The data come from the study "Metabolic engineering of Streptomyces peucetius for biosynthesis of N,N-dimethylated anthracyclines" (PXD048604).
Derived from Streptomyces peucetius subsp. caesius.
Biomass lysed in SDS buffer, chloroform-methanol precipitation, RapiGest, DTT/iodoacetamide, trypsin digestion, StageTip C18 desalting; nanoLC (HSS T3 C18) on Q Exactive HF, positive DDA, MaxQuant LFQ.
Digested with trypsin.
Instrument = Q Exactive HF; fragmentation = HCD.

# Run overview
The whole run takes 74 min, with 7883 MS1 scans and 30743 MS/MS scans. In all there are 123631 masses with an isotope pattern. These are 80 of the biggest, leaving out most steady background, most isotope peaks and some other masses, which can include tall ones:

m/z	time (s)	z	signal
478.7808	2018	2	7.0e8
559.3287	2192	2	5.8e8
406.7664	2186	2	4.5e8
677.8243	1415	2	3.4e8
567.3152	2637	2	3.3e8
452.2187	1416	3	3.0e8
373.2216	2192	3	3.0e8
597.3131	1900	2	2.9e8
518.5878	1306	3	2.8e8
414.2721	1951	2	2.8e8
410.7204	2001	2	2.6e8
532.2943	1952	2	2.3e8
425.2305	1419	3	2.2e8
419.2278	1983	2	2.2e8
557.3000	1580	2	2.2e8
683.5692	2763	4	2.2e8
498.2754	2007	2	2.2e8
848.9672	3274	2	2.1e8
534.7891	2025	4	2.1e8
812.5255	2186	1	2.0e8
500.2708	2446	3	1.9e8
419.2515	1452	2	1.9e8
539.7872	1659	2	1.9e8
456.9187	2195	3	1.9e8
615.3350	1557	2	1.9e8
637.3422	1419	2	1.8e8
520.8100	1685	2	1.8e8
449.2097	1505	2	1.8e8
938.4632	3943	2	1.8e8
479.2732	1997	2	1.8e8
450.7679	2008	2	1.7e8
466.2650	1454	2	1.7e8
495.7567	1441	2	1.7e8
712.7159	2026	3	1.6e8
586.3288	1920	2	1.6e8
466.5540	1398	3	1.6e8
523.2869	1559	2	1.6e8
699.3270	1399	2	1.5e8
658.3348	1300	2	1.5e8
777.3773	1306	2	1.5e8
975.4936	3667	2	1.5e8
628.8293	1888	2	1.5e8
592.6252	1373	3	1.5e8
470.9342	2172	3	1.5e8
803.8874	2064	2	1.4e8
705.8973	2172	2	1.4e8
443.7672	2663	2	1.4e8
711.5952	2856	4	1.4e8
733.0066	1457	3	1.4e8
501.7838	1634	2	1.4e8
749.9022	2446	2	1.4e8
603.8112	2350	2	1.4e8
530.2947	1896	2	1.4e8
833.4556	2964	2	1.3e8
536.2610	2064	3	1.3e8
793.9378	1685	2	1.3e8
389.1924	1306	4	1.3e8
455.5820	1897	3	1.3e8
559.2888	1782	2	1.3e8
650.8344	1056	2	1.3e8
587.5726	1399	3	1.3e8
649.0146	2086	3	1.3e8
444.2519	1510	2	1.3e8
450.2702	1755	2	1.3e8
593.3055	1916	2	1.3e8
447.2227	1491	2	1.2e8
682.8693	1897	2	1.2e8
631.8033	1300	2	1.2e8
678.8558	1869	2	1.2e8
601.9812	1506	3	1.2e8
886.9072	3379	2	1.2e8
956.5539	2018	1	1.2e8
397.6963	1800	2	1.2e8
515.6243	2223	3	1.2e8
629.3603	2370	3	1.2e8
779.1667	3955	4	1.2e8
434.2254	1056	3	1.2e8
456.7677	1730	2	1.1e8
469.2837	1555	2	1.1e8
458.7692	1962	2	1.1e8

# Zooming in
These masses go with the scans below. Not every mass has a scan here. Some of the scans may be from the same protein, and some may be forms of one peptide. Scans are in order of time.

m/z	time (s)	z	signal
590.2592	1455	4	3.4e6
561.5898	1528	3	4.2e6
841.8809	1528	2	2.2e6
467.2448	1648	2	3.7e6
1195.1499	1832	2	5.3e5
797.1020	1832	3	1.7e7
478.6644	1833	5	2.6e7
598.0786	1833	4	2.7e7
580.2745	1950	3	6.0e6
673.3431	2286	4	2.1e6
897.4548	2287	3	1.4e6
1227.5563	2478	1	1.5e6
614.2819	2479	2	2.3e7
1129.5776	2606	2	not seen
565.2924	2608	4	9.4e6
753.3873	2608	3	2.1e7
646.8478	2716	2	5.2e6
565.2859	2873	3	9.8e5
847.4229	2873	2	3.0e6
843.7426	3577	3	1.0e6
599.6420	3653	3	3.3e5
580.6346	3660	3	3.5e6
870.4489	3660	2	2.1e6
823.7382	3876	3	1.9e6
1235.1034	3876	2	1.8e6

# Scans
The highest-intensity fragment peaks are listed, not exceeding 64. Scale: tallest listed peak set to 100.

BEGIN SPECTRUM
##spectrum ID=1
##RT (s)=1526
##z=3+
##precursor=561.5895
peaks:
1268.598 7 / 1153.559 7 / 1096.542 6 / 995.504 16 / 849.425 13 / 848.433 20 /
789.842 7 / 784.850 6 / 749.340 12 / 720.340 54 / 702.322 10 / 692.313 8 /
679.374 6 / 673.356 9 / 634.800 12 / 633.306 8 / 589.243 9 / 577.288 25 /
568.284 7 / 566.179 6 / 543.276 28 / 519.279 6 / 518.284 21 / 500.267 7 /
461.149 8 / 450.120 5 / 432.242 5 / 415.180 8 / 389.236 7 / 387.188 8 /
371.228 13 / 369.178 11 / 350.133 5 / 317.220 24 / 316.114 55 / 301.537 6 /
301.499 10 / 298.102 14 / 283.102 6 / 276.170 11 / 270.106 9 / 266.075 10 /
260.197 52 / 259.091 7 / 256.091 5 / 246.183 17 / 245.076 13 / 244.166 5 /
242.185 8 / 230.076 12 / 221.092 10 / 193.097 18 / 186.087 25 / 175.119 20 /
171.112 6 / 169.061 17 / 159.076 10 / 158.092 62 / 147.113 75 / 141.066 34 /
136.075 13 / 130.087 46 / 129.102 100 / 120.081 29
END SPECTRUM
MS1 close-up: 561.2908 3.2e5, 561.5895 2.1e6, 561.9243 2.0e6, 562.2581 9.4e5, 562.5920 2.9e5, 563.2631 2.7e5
Peak annotations: 147.113 y1, 260.197 y2, 389.236 y3, 518.284 y4, 633.306 y5, 720.340 y6, 848.433 y7, 995.504 y8, 1096.542 y9, 1153.559 y10, 577.288 y10 2+, 1268.598 y11, 634.800 y11 2+, 692.313 y12 2+, 749.340 y13 2+, 784.850 y14 2+, 186.087 b2, 129.102 y1-H2O, 130.087 y1-NH3, 242.185 y2-H2O, 371.228 y3-H2O, 500.267 y4-H2O, 702.322 y6-H2O, 568.284 y10-H2O 2+, 169.061 b2-NH3, 283.102 b3-NH3, 158.092 a2, 141.066 GT-H2O internal, 159.076 GT internal, 230.076 ND internal, 245.076 DE internal, 259.091 EE internal, 276.170 FK internal, 461.149 SDEE internal, 120.081 F immonium
Candidates:
- NANDDGTFKSDEELK (0.99)

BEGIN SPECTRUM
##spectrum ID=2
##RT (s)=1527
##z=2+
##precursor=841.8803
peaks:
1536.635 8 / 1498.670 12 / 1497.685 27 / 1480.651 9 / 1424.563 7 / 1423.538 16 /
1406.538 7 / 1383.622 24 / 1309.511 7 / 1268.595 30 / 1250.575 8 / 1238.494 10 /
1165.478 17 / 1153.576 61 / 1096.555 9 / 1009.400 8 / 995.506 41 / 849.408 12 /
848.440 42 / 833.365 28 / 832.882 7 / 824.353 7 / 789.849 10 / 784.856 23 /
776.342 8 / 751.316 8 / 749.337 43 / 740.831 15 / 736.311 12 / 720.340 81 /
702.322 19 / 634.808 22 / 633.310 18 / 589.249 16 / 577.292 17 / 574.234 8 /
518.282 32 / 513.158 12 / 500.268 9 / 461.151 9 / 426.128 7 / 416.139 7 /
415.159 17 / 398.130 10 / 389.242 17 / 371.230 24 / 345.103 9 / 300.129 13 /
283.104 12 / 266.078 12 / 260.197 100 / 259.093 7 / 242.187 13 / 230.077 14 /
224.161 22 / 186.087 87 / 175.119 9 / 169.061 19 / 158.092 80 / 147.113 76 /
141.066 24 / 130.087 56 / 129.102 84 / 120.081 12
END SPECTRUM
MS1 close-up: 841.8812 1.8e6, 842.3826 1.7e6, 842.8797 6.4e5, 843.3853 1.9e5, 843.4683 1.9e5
The same neutral mass as scan 1, at another charge and at about the same time. Recurring here: scan 1's y8, y9, y10, y10 2+, y11, y11 2+, y13 2+ and y14 2+.
Peak annotations: 147.113 y1, 260.197 y2, 389.242 y3, 518.282 y4, 633.310 y5, 720.340 y6, 848.440 y7, 995.506 y8, 1096.555 y9, 1153.576 y10, 577.292 y10 2+, 1268.595 y11, 634.808 y11 2+, 1383.622 y12, 1497.685 y13, 749.337 y13 2+, 784.856 y14 2+, 186.087 b2, 300.129 b3, 415.159 b4, 1165.478 b11, 1536.635 b14, 129.102 y1-H2O, 130.087 y1-NH3, 242.187 y2-H2O, 371.230 y3-H2O, 500.268 y4-H2O, 702.322 y6-H2O, 1250.575 y11-H2O, 1480.651 y13-NH3, 740.831 y13-NH3 2+, 776.342 y14-NH3 2+, 169.061 b2-NH3, 283.104 b3-NH3, 398.130 b4-NH3, 513.158 b5-NH3, 574.234 b11-H2O 2+, 1406.538 b13-NH3, 158.092 a2, 832.882 precursor-H2O 2+, 833.365 precursor-NH3 2+, 230.077 ND internal, 259.093 EE internal, 345.103 NDD internal, 416.139 ANDD internal, 461.151 SDEE internal, 120.081 F immonium
Candidates:
- NANDDGTFKSDEELK (0.99)

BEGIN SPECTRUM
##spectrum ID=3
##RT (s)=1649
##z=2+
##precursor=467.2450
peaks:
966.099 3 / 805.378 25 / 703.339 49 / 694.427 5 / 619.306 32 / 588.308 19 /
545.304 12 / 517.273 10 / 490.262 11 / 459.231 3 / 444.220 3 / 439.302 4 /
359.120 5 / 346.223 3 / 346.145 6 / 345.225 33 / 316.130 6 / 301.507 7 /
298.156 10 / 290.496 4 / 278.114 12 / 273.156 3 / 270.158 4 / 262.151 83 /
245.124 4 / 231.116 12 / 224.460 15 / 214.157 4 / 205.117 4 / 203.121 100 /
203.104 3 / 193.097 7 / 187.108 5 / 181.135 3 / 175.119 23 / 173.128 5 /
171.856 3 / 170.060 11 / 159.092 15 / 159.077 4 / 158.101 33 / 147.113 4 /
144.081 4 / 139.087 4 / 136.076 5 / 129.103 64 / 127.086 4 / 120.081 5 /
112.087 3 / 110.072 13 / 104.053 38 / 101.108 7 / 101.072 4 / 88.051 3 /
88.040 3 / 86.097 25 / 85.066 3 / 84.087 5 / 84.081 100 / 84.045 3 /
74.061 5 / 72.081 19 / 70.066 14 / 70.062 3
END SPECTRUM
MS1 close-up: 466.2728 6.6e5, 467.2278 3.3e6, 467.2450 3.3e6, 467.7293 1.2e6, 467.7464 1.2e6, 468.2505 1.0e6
Peak annotations: 175.119 y1, 262.151 y2, 490.262 y4, 619.306 y5, 805.378 y6, 444.220 b3, 245.124 y2-NH3, 298.156 b2-NH3, 101.108 a1, 84.045 E-H2O immonium, 84.081 K-NH3 immonium, 86.097 L/I immonium, 88.040 D immonium, 112.087 R-NH3 immonium, 159.092 W immonium
Candidates:
- KWELDSR (0.99)
Probable co-eluting peptide: MVDAGDIGR (2+, m/z 467.23): 231.116 b2, 345.225 y3, 346.145 b3, 517.273 y5, 588.308 y6, 703.339 y7

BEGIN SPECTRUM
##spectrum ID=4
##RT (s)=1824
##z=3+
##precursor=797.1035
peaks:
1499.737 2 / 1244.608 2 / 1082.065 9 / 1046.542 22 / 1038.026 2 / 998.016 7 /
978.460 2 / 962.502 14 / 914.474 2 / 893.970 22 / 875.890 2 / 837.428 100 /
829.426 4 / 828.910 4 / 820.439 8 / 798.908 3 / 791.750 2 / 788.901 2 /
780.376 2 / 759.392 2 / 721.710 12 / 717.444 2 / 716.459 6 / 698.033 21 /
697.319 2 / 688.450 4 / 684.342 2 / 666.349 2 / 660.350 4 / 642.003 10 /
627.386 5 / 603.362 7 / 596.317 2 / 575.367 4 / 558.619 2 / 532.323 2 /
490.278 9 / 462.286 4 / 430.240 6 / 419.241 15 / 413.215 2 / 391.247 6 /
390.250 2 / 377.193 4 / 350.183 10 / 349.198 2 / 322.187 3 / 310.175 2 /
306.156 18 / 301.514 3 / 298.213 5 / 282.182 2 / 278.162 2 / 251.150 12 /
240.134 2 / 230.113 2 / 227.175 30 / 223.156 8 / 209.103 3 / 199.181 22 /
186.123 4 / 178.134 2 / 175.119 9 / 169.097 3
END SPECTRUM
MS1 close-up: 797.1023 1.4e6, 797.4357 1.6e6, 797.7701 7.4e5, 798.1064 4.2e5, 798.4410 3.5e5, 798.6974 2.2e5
Peak annotations: 175.119 y1, 430.240 y4, 820.439 y8, 596.317 y11 2+, 660.350 y12 2+, 788.901 y14 2+, 837.428 y15 2+, 893.970 y16 2+, 962.502 y17 2+, 998.016 y18 2+, 1046.542 y19 2+, 698.033 y19 3+, 1082.065 y20 2+, 721.710 y20 3+, 227.175 b2, 298.213 b3, 603.362 b6, 413.215 y4-NH3, 828.910 y15-NH3 2+, 1038.026 y19-NH3 2+, 199.181 a2, 575.367 a6, 169.097 AP internal, 209.103 AH internal, 223.156 HL-CO internal, 240.134 APA internal, 251.150 HL internal, 282.182 LAP internal, 306.156 PAH internal, 322.187 AHL internal, 377.193 APAH internal, 419.241 PAHL internal
Candidates:
- LLAPAHLPQEQSQRPGHVPSAR (0.99)

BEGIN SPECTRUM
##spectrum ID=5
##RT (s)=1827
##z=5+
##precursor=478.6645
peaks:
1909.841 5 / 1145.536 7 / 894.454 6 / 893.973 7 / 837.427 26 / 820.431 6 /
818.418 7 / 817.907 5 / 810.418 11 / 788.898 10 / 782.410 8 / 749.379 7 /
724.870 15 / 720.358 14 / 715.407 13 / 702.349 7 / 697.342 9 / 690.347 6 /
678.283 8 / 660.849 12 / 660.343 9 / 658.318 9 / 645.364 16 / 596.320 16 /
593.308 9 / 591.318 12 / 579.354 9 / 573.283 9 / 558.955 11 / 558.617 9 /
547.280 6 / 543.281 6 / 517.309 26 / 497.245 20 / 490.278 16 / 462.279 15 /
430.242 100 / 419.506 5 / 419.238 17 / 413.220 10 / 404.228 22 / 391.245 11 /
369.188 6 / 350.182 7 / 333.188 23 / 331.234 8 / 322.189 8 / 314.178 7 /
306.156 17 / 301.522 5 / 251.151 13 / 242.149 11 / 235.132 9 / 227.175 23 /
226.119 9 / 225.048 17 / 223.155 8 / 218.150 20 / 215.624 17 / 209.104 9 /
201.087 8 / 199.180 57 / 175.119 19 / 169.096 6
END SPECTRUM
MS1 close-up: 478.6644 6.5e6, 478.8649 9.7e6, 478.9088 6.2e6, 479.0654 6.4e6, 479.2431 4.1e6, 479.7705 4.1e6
The same neutral mass as scan 4, in a different charge state and at about the same time. Shared peaks include scan 4's y1, y4, y8, y11 2+, y12 2+, y14 2+, y15 2+ and y16 2+.
Peak annotations: 175.119 y1, 333.188 y3, 430.242 y4, 215.624 y4 2+, 820.431 y8, 596.320 y11 2+, 660.343 y12 2+, 724.870 y13 2+, 788.898 y14 2+, 837.427 y15 2+, 558.617 y15 3+, 893.973 y16 2+, 227.175 b2, 413.220 y4-NH3, 462.279 b9-H2O 2+, 591.318 b11-NH3 2+, 199.180 a2, 169.096 AP internal, 209.104 AH internal, 223.155 HL-CO internal, 226.119 PQ internal, 251.151 HL internal, 306.156 PAH internal, 322.189 AHL internal, 419.238 PAHL internal, 558.955 y15 3+ M+1, 660.849 y12 2+ M+1
Candidates:
- LLAPAHLPQEQSQRPGHVPSAR (0.99)

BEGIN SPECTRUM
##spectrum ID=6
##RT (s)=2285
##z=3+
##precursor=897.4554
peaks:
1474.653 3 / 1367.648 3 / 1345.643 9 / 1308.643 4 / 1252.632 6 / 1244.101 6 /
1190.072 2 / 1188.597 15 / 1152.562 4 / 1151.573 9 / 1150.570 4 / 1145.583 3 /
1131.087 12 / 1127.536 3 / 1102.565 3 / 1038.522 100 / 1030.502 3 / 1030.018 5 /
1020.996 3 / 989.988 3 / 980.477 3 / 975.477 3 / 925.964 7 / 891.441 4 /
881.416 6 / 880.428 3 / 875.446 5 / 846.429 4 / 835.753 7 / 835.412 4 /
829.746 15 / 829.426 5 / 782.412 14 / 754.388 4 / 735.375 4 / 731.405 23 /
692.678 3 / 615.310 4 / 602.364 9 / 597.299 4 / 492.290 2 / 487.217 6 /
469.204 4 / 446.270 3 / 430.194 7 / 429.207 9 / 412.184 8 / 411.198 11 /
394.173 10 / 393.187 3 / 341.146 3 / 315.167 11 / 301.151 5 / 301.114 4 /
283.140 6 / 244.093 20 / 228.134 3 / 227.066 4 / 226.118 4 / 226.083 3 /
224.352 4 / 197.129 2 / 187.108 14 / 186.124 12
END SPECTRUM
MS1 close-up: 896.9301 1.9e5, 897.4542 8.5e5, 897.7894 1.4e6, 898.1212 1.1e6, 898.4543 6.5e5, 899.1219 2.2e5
Peak annotations: 446.270 y4, 602.364 y6, 731.405 y7, 846.429 y8, 975.477 y9, 1145.583 y11, 1308.643 y12, 782.412 y14 2+, 875.446 y16 2+, 925.964 y17 2+, 989.988 y18 2+, 1038.522 y19 2+, 1102.565 y20 2+, 1131.087 y21 2+, 1188.597 y22 2+, 1252.632 y23 2+, 187.108 b2, 315.167 b3, 430.194 b4, 487.217 b5, 615.310 b6, 1127.536 b11, 980.477 b18 2+, 1030.018 y19-NH3 2+, 1244.101 y23-NH3 2+, 412.184 b4-H2O, 469.204 b5-H2O, 597.299 b6-H2O, 891.441 precursor-H2O 3+, 186.124 GK internal, 226.118 PQ internal, 228.134 VQ internal, 244.093 QD internal, 301.114 QDG internal, 301.151 DGK internal, 429.207 QDGK internal
Candidates:
- SVQDGKPQTGEVRYGLEDEGVALSR (0.99)

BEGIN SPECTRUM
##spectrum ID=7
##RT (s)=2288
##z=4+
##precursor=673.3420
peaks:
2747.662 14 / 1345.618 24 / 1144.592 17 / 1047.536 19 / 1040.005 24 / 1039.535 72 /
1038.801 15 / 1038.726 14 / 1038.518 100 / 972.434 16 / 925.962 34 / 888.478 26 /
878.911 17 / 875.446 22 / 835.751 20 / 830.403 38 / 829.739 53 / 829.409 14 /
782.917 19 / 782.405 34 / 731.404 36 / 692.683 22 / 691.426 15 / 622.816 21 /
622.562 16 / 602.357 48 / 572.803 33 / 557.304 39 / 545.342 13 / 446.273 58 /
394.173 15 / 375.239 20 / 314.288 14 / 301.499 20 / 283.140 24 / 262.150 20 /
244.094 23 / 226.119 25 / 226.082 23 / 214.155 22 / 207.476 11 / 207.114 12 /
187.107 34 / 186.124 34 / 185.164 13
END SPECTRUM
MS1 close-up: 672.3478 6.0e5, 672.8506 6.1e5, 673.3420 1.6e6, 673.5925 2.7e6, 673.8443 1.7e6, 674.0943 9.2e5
Same neutral mass as scan 6, in a different charge state and at about the same time. Recurring here: that scan's b2, y4, y6, y7, y14 2+, y16 2+, y17 2+ and y19 2+.
Peak annotations: 262.150 y2, 375.239 y3, 446.273 y4, 545.342 y5, 602.357 y6, 731.404 y7, 782.405 y14 2+, 875.446 y16 2+, 925.962 y17 2+, 1038.518 y19 2+, 692.683 y19 3+, 187.107 b2, 829.409 y8-NH3
Candidates:
- SVQDGKPQTGEVRYGLEDEGVALSR (0.90)

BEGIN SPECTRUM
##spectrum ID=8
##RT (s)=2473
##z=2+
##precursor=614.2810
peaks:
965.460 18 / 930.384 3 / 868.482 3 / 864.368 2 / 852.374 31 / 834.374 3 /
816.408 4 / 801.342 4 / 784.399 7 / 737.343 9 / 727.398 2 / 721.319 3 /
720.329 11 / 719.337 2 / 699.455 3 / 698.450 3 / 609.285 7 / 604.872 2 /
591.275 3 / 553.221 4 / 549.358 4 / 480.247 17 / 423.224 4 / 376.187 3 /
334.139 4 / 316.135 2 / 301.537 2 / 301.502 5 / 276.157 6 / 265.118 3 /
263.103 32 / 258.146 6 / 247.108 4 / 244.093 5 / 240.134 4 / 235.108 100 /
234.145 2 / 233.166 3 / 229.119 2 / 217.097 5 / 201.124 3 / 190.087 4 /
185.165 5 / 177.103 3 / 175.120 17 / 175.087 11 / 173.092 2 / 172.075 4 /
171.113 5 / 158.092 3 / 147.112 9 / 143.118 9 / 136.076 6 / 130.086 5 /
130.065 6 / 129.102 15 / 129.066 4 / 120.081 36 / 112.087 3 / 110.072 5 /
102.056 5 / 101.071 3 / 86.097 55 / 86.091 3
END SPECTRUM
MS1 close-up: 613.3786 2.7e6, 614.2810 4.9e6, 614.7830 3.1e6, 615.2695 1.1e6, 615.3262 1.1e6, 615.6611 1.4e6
Peak annotations: 147.112 y1, 276.157 y2, 423.224 y3, 480.247 y4, 609.285 y5, 737.343 y6, 852.374 y7, 965.460 y8, 263.103 b2, 376.187 b3, 129.102 y1-H2O, 130.086 y1-NH3, 258.146 y2-H2O, 591.275 y5-H2O, 719.337 y6-H2O, 720.329 y6-NH3, 834.374 y7-H2O, 235.108 a2, 201.124 ID-CO internal, 229.119 ID internal, 244.093 DQ internal, 334.139 EGF internal, 86.097 L/I immonium, 101.071 Q immonium, 102.056 E immonium, 120.081 F immonium
Candidates:
- DFIDQEGFEK (0.99)

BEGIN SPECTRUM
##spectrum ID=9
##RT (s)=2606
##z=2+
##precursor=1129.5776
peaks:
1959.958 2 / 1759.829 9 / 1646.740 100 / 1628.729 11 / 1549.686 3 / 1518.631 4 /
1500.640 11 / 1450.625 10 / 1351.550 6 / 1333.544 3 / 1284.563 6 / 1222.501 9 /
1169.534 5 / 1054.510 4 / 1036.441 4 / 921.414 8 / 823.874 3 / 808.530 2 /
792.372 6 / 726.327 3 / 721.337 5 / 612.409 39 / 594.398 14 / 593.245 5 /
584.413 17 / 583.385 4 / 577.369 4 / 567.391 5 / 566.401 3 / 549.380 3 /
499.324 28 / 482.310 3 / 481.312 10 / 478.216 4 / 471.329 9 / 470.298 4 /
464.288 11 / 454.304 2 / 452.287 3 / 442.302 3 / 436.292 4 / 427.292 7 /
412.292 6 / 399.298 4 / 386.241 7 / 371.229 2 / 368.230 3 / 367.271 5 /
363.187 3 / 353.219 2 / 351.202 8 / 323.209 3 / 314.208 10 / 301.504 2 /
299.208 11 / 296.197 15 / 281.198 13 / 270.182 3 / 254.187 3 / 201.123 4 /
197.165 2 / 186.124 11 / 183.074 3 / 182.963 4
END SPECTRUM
Peak annotations: 363.187 y3, 478.216 y4, 593.245 y5, 721.337 y6, 792.372 y7, 921.414 y8, 1036.441 y9, 1222.501 y11, 1351.550 y12, 1450.625 y13, 1549.686 y14, 1646.740 y15, 823.874 y15 2+, 1759.829 y16, 1959.958 y18, 186.124 b2, 299.208 b3, 386.241 b4, 499.324 b5, 612.409 b6, 808.530 b8, 1333.544 y12-H2O, 1628.729 y15-H2O, 281.198 b3-H2O, 368.230 b4-H2O, 481.312 b5-H2O, 594.398 b6-H2O, 471.329 a5, 584.413 a6, 201.123 LS internal, 296.197 PVV internal, 314.208 LSL internal, 427.292 LSLI internal, 442.302 KLSL internal
Candidates:
- GKLSLIPVVEGEDEAKDDTDK (0.99)

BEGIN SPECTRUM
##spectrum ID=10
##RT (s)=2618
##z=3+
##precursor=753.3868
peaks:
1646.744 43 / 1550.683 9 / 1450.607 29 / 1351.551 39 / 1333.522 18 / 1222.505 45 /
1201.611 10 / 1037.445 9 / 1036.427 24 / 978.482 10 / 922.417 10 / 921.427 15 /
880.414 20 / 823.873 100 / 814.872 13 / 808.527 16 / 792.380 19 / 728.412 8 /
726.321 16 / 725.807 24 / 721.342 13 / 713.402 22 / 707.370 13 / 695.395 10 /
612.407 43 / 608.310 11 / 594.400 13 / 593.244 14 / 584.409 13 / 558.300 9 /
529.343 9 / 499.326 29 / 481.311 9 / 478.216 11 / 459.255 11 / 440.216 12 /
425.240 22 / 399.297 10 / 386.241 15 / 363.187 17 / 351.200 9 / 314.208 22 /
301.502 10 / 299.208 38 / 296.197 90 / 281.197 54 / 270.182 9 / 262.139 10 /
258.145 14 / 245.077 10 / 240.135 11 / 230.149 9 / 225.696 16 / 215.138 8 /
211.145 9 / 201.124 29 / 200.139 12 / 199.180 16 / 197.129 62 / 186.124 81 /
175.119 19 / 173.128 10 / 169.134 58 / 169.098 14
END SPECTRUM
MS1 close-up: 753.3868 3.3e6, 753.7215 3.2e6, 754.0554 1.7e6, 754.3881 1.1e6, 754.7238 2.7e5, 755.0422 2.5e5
Same neutral mass as scan 9, in a different charge state and at about the same time. Shared peaks include scan 9's y7, y8, y9, y11, y12, y13, y15 and y15 2+.
Peak annotations: 262.139 y2, 363.187 y3, 478.216 y4, 593.244 y5, 721.342 y6, 792.380 y7, 921.427 y8, 1036.427 y9, 1222.505 y11, 1351.551 y12, 1450.607 y13, 725.807 y13 2+, 1646.744 y15, 823.873 y15 2+, 880.414 y16 2+, 186.124 b2, 299.208 b3, 386.241 b4, 499.326 b5, 612.407 b6, 808.527 b8, 1333.522 y12-H2O, 814.872 y15-H2O 2+, 169.098 b2-NH3, 281.197 b3-H2O, 481.311 b5-H2O, 594.400 b6-H2O, 584.409 a6, 169.134 PV-CO internal, 173.128 LS-CO internal, 197.129 PV internal, 200.139 AK internal, 201.124 LS internal, 211.145 IP internal, 245.077 ED internal, 296.197 PVV internal, 314.208 LSL internal, 425.240 PVVE internal
Candidates:
- GKLSLIPVVEGEDEAKDDTDK (0.99)

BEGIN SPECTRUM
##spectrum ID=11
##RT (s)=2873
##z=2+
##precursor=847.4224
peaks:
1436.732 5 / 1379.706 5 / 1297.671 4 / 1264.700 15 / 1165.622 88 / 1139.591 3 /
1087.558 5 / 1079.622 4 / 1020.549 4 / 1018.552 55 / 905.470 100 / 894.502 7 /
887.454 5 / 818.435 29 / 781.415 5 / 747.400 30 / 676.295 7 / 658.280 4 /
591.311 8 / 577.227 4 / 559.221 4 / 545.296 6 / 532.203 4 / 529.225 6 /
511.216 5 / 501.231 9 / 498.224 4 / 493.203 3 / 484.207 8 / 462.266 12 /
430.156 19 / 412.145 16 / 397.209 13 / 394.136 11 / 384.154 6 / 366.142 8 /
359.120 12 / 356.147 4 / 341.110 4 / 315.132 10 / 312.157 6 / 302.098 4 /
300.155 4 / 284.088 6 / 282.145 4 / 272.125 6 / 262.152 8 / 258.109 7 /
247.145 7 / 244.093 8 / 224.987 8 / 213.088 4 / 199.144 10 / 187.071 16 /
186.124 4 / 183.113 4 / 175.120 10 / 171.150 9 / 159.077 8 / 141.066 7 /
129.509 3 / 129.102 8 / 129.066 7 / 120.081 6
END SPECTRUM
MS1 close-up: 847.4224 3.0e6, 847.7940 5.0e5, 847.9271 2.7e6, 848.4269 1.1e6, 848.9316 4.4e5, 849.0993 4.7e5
Peak annotations: 175.120 y1, 262.152 y2, 462.266 y4, 591.311 y5, 747.400 y7, 818.435 y8, 905.470 y9, 1018.552 y10, 1165.622 y11, 1264.700 y12, 1379.706 y13, 1436.732 y14, 129.066 b2, 258.109 b3, 315.132 b4, 430.156 b5, 529.225 b6, 676.295 b7, 887.454 y9-H2O, 412.145 b5-H2O, 511.216 b6-H2O, 658.280 b7-H2O, 501.231 a6, 141.066 SA-H2O internal, 159.077 SA internal, 187.071 GE internal, 244.093 GEG internal, 247.145 VF internal, 272.125 GDV internal, 284.088 EGD-H2O internal, 302.098 EGD internal, 359.120 GEGD internal, 120.081 F immonium
Candidates:
- AGEGDVFISAGVETVSR (0.99)

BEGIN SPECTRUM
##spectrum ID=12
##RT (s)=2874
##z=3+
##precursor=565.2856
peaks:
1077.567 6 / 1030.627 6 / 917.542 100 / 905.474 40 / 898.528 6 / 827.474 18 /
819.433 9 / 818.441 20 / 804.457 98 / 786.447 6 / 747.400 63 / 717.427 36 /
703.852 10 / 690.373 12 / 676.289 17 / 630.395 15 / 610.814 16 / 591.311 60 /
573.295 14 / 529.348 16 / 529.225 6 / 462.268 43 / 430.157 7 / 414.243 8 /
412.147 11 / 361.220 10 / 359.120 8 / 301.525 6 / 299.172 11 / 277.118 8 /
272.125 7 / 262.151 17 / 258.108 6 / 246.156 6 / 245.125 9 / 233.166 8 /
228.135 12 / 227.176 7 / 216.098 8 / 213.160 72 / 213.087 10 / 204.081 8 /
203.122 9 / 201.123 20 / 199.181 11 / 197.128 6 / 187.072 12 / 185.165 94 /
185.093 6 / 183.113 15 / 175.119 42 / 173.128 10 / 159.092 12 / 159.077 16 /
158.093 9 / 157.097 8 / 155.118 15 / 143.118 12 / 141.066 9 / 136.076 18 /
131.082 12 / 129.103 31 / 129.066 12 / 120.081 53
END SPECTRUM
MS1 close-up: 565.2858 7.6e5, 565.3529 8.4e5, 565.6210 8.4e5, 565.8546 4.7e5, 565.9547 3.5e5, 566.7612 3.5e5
The same neutral mass as scan 11, in a different charge state and at about the same time. Recurring here: that scan's b7, y1, y2, y4, y5, y7, y8 and y9.
Peak annotations: 175.119 y1, 262.151 y2, 361.220 y3, 462.268 y4, 591.311 y5, 690.373 y6, 747.400 y7, 818.441 y8, 905.474 y9, 129.066 b2, 258.108 b3, 430.157 b5, 529.225 b6, 676.289 b7, 158.093 y1-NH3, 245.125 y2-NH3, 573.295 y5-H2O, 412.147 b5-H2O, 216.098 SAG internal, 228.135 AGV internal, 272.125 GDV internal, 359.120 GEGD internal, 120.081 F immonium
Candidates:
- AGEGDVFISAGVETVSR (0.99)

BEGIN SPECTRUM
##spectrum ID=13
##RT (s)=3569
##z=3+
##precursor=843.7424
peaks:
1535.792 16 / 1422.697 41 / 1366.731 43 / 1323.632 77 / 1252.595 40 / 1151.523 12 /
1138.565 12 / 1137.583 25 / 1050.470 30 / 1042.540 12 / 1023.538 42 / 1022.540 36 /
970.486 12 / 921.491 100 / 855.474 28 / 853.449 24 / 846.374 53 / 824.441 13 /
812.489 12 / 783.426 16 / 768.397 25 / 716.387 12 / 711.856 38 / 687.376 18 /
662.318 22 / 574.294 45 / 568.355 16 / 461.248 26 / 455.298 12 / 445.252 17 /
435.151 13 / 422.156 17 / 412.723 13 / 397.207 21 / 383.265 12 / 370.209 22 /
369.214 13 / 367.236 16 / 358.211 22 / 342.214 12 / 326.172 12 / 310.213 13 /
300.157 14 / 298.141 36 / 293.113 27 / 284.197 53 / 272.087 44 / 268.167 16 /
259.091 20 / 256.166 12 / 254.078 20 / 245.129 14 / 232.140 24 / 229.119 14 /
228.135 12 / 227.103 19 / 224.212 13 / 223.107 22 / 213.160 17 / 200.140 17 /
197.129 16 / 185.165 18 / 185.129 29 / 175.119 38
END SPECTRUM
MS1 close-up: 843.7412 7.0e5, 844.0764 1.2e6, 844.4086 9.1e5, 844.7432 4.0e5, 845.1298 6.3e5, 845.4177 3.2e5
Peak annotations: 175.119 y1, 445.252 y4, 574.294 y5, 687.376 y6, 824.441 y7, 412.723 y7 2+, 921.491 y8, 461.248 y8 2+, 1022.540 y9, 1252.595 y11, 1323.632 y12, 662.318 y12 2+, 1422.697 y13, 711.856 y13 2+, 1535.792 y14, 768.397 y14 2+, 853.449 y16 2+, 272.087 b3-H2O, 435.151 b4-H2O, 185.165 IV-CO internal, 213.160 IV internal, 259.091 EE internal, 284.197 LGI internal, 293.113 YE internal, 300.157 ELG internal, 383.265 GIIV internal, 422.156 YEE internal, 1023.538 y9 M+1
Candidates:
- DSSYEELGIIVADDTPHIEQAAR (0.99)

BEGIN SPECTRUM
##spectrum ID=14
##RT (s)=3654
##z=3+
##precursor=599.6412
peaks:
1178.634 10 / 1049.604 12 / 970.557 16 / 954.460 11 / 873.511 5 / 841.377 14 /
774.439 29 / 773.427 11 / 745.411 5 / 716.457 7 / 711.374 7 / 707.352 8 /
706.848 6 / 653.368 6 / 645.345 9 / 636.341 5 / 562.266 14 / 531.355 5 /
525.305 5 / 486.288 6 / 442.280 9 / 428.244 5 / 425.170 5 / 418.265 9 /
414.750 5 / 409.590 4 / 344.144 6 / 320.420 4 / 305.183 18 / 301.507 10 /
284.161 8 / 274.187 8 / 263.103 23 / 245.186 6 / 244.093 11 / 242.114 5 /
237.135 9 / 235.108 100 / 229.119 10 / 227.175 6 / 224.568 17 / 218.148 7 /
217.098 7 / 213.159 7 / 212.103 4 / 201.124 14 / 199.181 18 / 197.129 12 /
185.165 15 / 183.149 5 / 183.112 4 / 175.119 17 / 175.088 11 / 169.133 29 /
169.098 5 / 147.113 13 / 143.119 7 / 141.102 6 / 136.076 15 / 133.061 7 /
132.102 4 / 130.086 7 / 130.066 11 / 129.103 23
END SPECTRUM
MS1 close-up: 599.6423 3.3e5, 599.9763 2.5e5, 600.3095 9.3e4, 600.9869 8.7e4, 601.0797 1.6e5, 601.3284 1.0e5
Compared with scan 8, this peptide measures about 569.35 Da heavier. Shared peaks include that scan's b2 and y1. Shifted by that mass: that scan's y4 to 1049.604 (y9 here), y5 to 1178.634 (y10 here).
Peak annotations: 147.113 y1, 218.148 y2, 305.183 y3, 418.265 y4, 531.355 y5, 716.457 y6, 1049.604 y9, 525.305 y9 2+, 1178.634 y10, 711.374 y12 2+, 263.103 b2, 129.103 y1-H2O, 130.086 y1-NH3, 201.124 y2-NH3, 414.750 y7-NH3 2+, 645.345 y11-NH3 2+, 235.108 a2
Candidates:
- DFIDQEGFEK[+57.0215]LLSAK (0.70)
- other (0.30)

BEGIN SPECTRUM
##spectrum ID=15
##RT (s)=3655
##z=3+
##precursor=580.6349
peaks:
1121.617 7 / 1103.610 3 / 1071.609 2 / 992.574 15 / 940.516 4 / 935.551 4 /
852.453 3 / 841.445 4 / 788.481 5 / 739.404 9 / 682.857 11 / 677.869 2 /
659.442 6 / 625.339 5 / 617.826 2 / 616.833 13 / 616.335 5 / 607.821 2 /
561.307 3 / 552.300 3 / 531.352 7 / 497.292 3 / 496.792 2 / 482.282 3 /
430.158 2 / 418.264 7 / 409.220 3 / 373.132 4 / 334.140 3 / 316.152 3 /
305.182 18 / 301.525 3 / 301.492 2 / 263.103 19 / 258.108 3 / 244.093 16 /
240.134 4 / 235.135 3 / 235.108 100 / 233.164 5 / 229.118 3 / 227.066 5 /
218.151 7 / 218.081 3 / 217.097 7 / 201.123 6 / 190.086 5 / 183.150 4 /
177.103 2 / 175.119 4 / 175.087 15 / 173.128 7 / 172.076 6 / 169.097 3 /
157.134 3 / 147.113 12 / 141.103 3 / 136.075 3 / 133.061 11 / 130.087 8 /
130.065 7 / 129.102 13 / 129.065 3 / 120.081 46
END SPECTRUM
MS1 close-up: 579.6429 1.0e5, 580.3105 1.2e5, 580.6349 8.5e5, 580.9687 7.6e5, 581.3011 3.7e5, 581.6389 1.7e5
Compared with scan 8, this peptide measures about 512.34 Da heavier. Shared peaks include scan 8's b2 and y1. Shifted by that mass: that scan's y2 to 788.481 (y7 here), y3 to 935.551 (y8 here), y4 to 992.574 (y9 here), y5 to 1121.617 (y10 here).
Peak annotations: 147.113 y1, 218.151 y2, 305.182 y3, 418.264 y4, 531.352 y5, 659.442 y6, 788.481 y7, 935.551 y8, 992.574 y9, 496.792 y9 2+, 1121.617 y10, 561.307 y10 2+, 625.339 y11 2+, 682.857 y12 2+, 739.404 y13 2+, 263.103 b2, 129.102 y1-H2O, 130.087 y1-NH3, 201.123 y2-NH3, 1103.610 y10-H2O, 552.300 y10-H2O 2+, 616.335 y11-H2O 2+, 616.833 y11-NH3 2+, 235.108 a2, 229.118 ID internal, 244.093 DQ internal, 258.108 QE internal, 334.140 EGF internal, 373.132 DQE internal, 430.158 DQEG internal, 120.081 F immonium, 497.292 y9 2+ M+1
Candidates:
- DFIDQEGFEKLLSAK (0.99)

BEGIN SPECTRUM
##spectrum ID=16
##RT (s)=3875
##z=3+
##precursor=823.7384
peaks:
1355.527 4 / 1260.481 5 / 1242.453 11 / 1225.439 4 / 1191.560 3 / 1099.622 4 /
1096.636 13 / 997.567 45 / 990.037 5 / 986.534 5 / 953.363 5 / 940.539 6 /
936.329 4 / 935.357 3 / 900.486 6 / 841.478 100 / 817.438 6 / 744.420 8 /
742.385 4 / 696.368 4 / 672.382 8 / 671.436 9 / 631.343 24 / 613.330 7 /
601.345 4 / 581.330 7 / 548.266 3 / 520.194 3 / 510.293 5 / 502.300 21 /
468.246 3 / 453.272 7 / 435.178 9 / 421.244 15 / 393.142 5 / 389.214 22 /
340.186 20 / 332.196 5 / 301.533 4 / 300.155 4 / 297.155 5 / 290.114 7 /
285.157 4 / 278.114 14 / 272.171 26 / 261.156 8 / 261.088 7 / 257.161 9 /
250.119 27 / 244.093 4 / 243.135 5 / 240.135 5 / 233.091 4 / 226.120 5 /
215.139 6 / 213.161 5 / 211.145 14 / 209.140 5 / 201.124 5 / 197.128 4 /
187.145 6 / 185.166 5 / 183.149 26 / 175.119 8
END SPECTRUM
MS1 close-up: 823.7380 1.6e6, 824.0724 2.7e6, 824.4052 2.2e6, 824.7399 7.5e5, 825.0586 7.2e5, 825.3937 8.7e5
Peak annotations: 261.156 y2, 332.196 y3, 389.214 y4, 502.300 y5, 631.343 y6, 744.420 y7, 841.478 y8, 421.244 y8 2+, 940.539 y9, 997.567 y10, 1096.636 y11, 278.114 b2, 393.142 b3, 953.363 b8, 1260.481 b11, 613.330 y6-H2O, 261.088 b2-NH3, 935.357 b8-H2O, 936.329 b8-NH3, 250.119 a2, 183.149 PI-CO internal, 185.166 LV-CO internal, 197.128 VP internal, 201.124 SL internal, 211.145 PI internal, 213.161 LV internal, 215.139 IE-CO internal, 243.135 IE internal, 300.155 ELG internal, 340.186 PIE internal, 453.272 PIEL internal, 510.293 PIELG internal, 581.330 PIELGA internal
Candidates:
- NYDGSWTEYGSLVGVPIELGANK (0.99)

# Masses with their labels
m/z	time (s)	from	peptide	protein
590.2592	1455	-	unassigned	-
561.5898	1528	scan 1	NANDDGTFKSDEELK	Sulfurtransferase (A0ABY6I7M7)
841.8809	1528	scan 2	NANDDGTFKSDEELK	Sulfurtransferase (A0ABY6I7M7)
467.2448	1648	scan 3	KWELDSR	Sulfurtransferase (A0ABY6I7M7)
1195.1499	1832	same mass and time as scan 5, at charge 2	LLAPAHLPQEQSQRPGHVPSAR	Sulfurtransferase (A0ABY6I7M7)
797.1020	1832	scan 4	LLAPAHLPQEQSQRPGHVPSAR	Sulfurtransferase (A0ABY6I7M7)
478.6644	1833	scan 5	LLAPAHLPQEQSQRPGHVPSAR	Sulfurtransferase (A0ABY6I7M7)
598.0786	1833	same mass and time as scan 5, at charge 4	LLAPAHLPQEQSQRPGHVPSAR	Sulfurtransferase (A0ABY6I7M7)
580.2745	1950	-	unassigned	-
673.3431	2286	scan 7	SVQDGKPQTGEVRYGLEDEGVALSR	-
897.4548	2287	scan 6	SVQDGKPQTGEVRYGLEDEGVALSR	-
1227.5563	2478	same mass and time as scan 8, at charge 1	DFIDQEGFEK	Sulfurtransferase (A0ABY6I7M7)
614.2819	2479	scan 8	DFIDQEGFEK	Sulfurtransferase (A0ABY6I7M7)
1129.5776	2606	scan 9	GKLSLIPVVEGEDEAKDDTDK	-
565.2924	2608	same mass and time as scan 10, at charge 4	GKLSLIPVVEGEDEAKDDTDK	-
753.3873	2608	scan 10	GKLSLIPVVEGEDEAKDDTDK	-
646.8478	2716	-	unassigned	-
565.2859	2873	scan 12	AGEGDVFISAGVETVSR	-
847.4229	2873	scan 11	AGEGDVFISAGVETVSR	-
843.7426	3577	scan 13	DSSYEELGIIVADDTPHIEQAAR	-
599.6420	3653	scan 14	DFIDQEGFEK[+57.0215]LLSAK (uncertain)	Sulfurtransferase (A0ABY6I7M7), if the peptide is right
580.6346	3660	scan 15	DFIDQEGFEKLLSAK	Sulfurtransferase (A0ABY6I7M7)
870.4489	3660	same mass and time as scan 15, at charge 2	DFIDQEGFEKLLSAK	Sulfurtransferase (A0ABY6I7M7)
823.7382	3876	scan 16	NYDGSWTEYGSLVGVPIELGANK	Sulfurtransferase (A0ABY6I7M7)
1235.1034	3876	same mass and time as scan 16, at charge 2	NYDGSWTEYGSLVGVPIELGANK	Sulfurtransferase (A0ABY6I7M7)

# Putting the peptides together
- Scans 1, 2, 3, 4, 5, 8, 15 and 16: 6 peptides of Sulfurtransferase (OGH68_16885, A0ABY6I7M7). These scans cover residues 58-72, 115-121, 173-194, 201-215 and 257-279 of its 279 residues. Scan 14 may belong here too.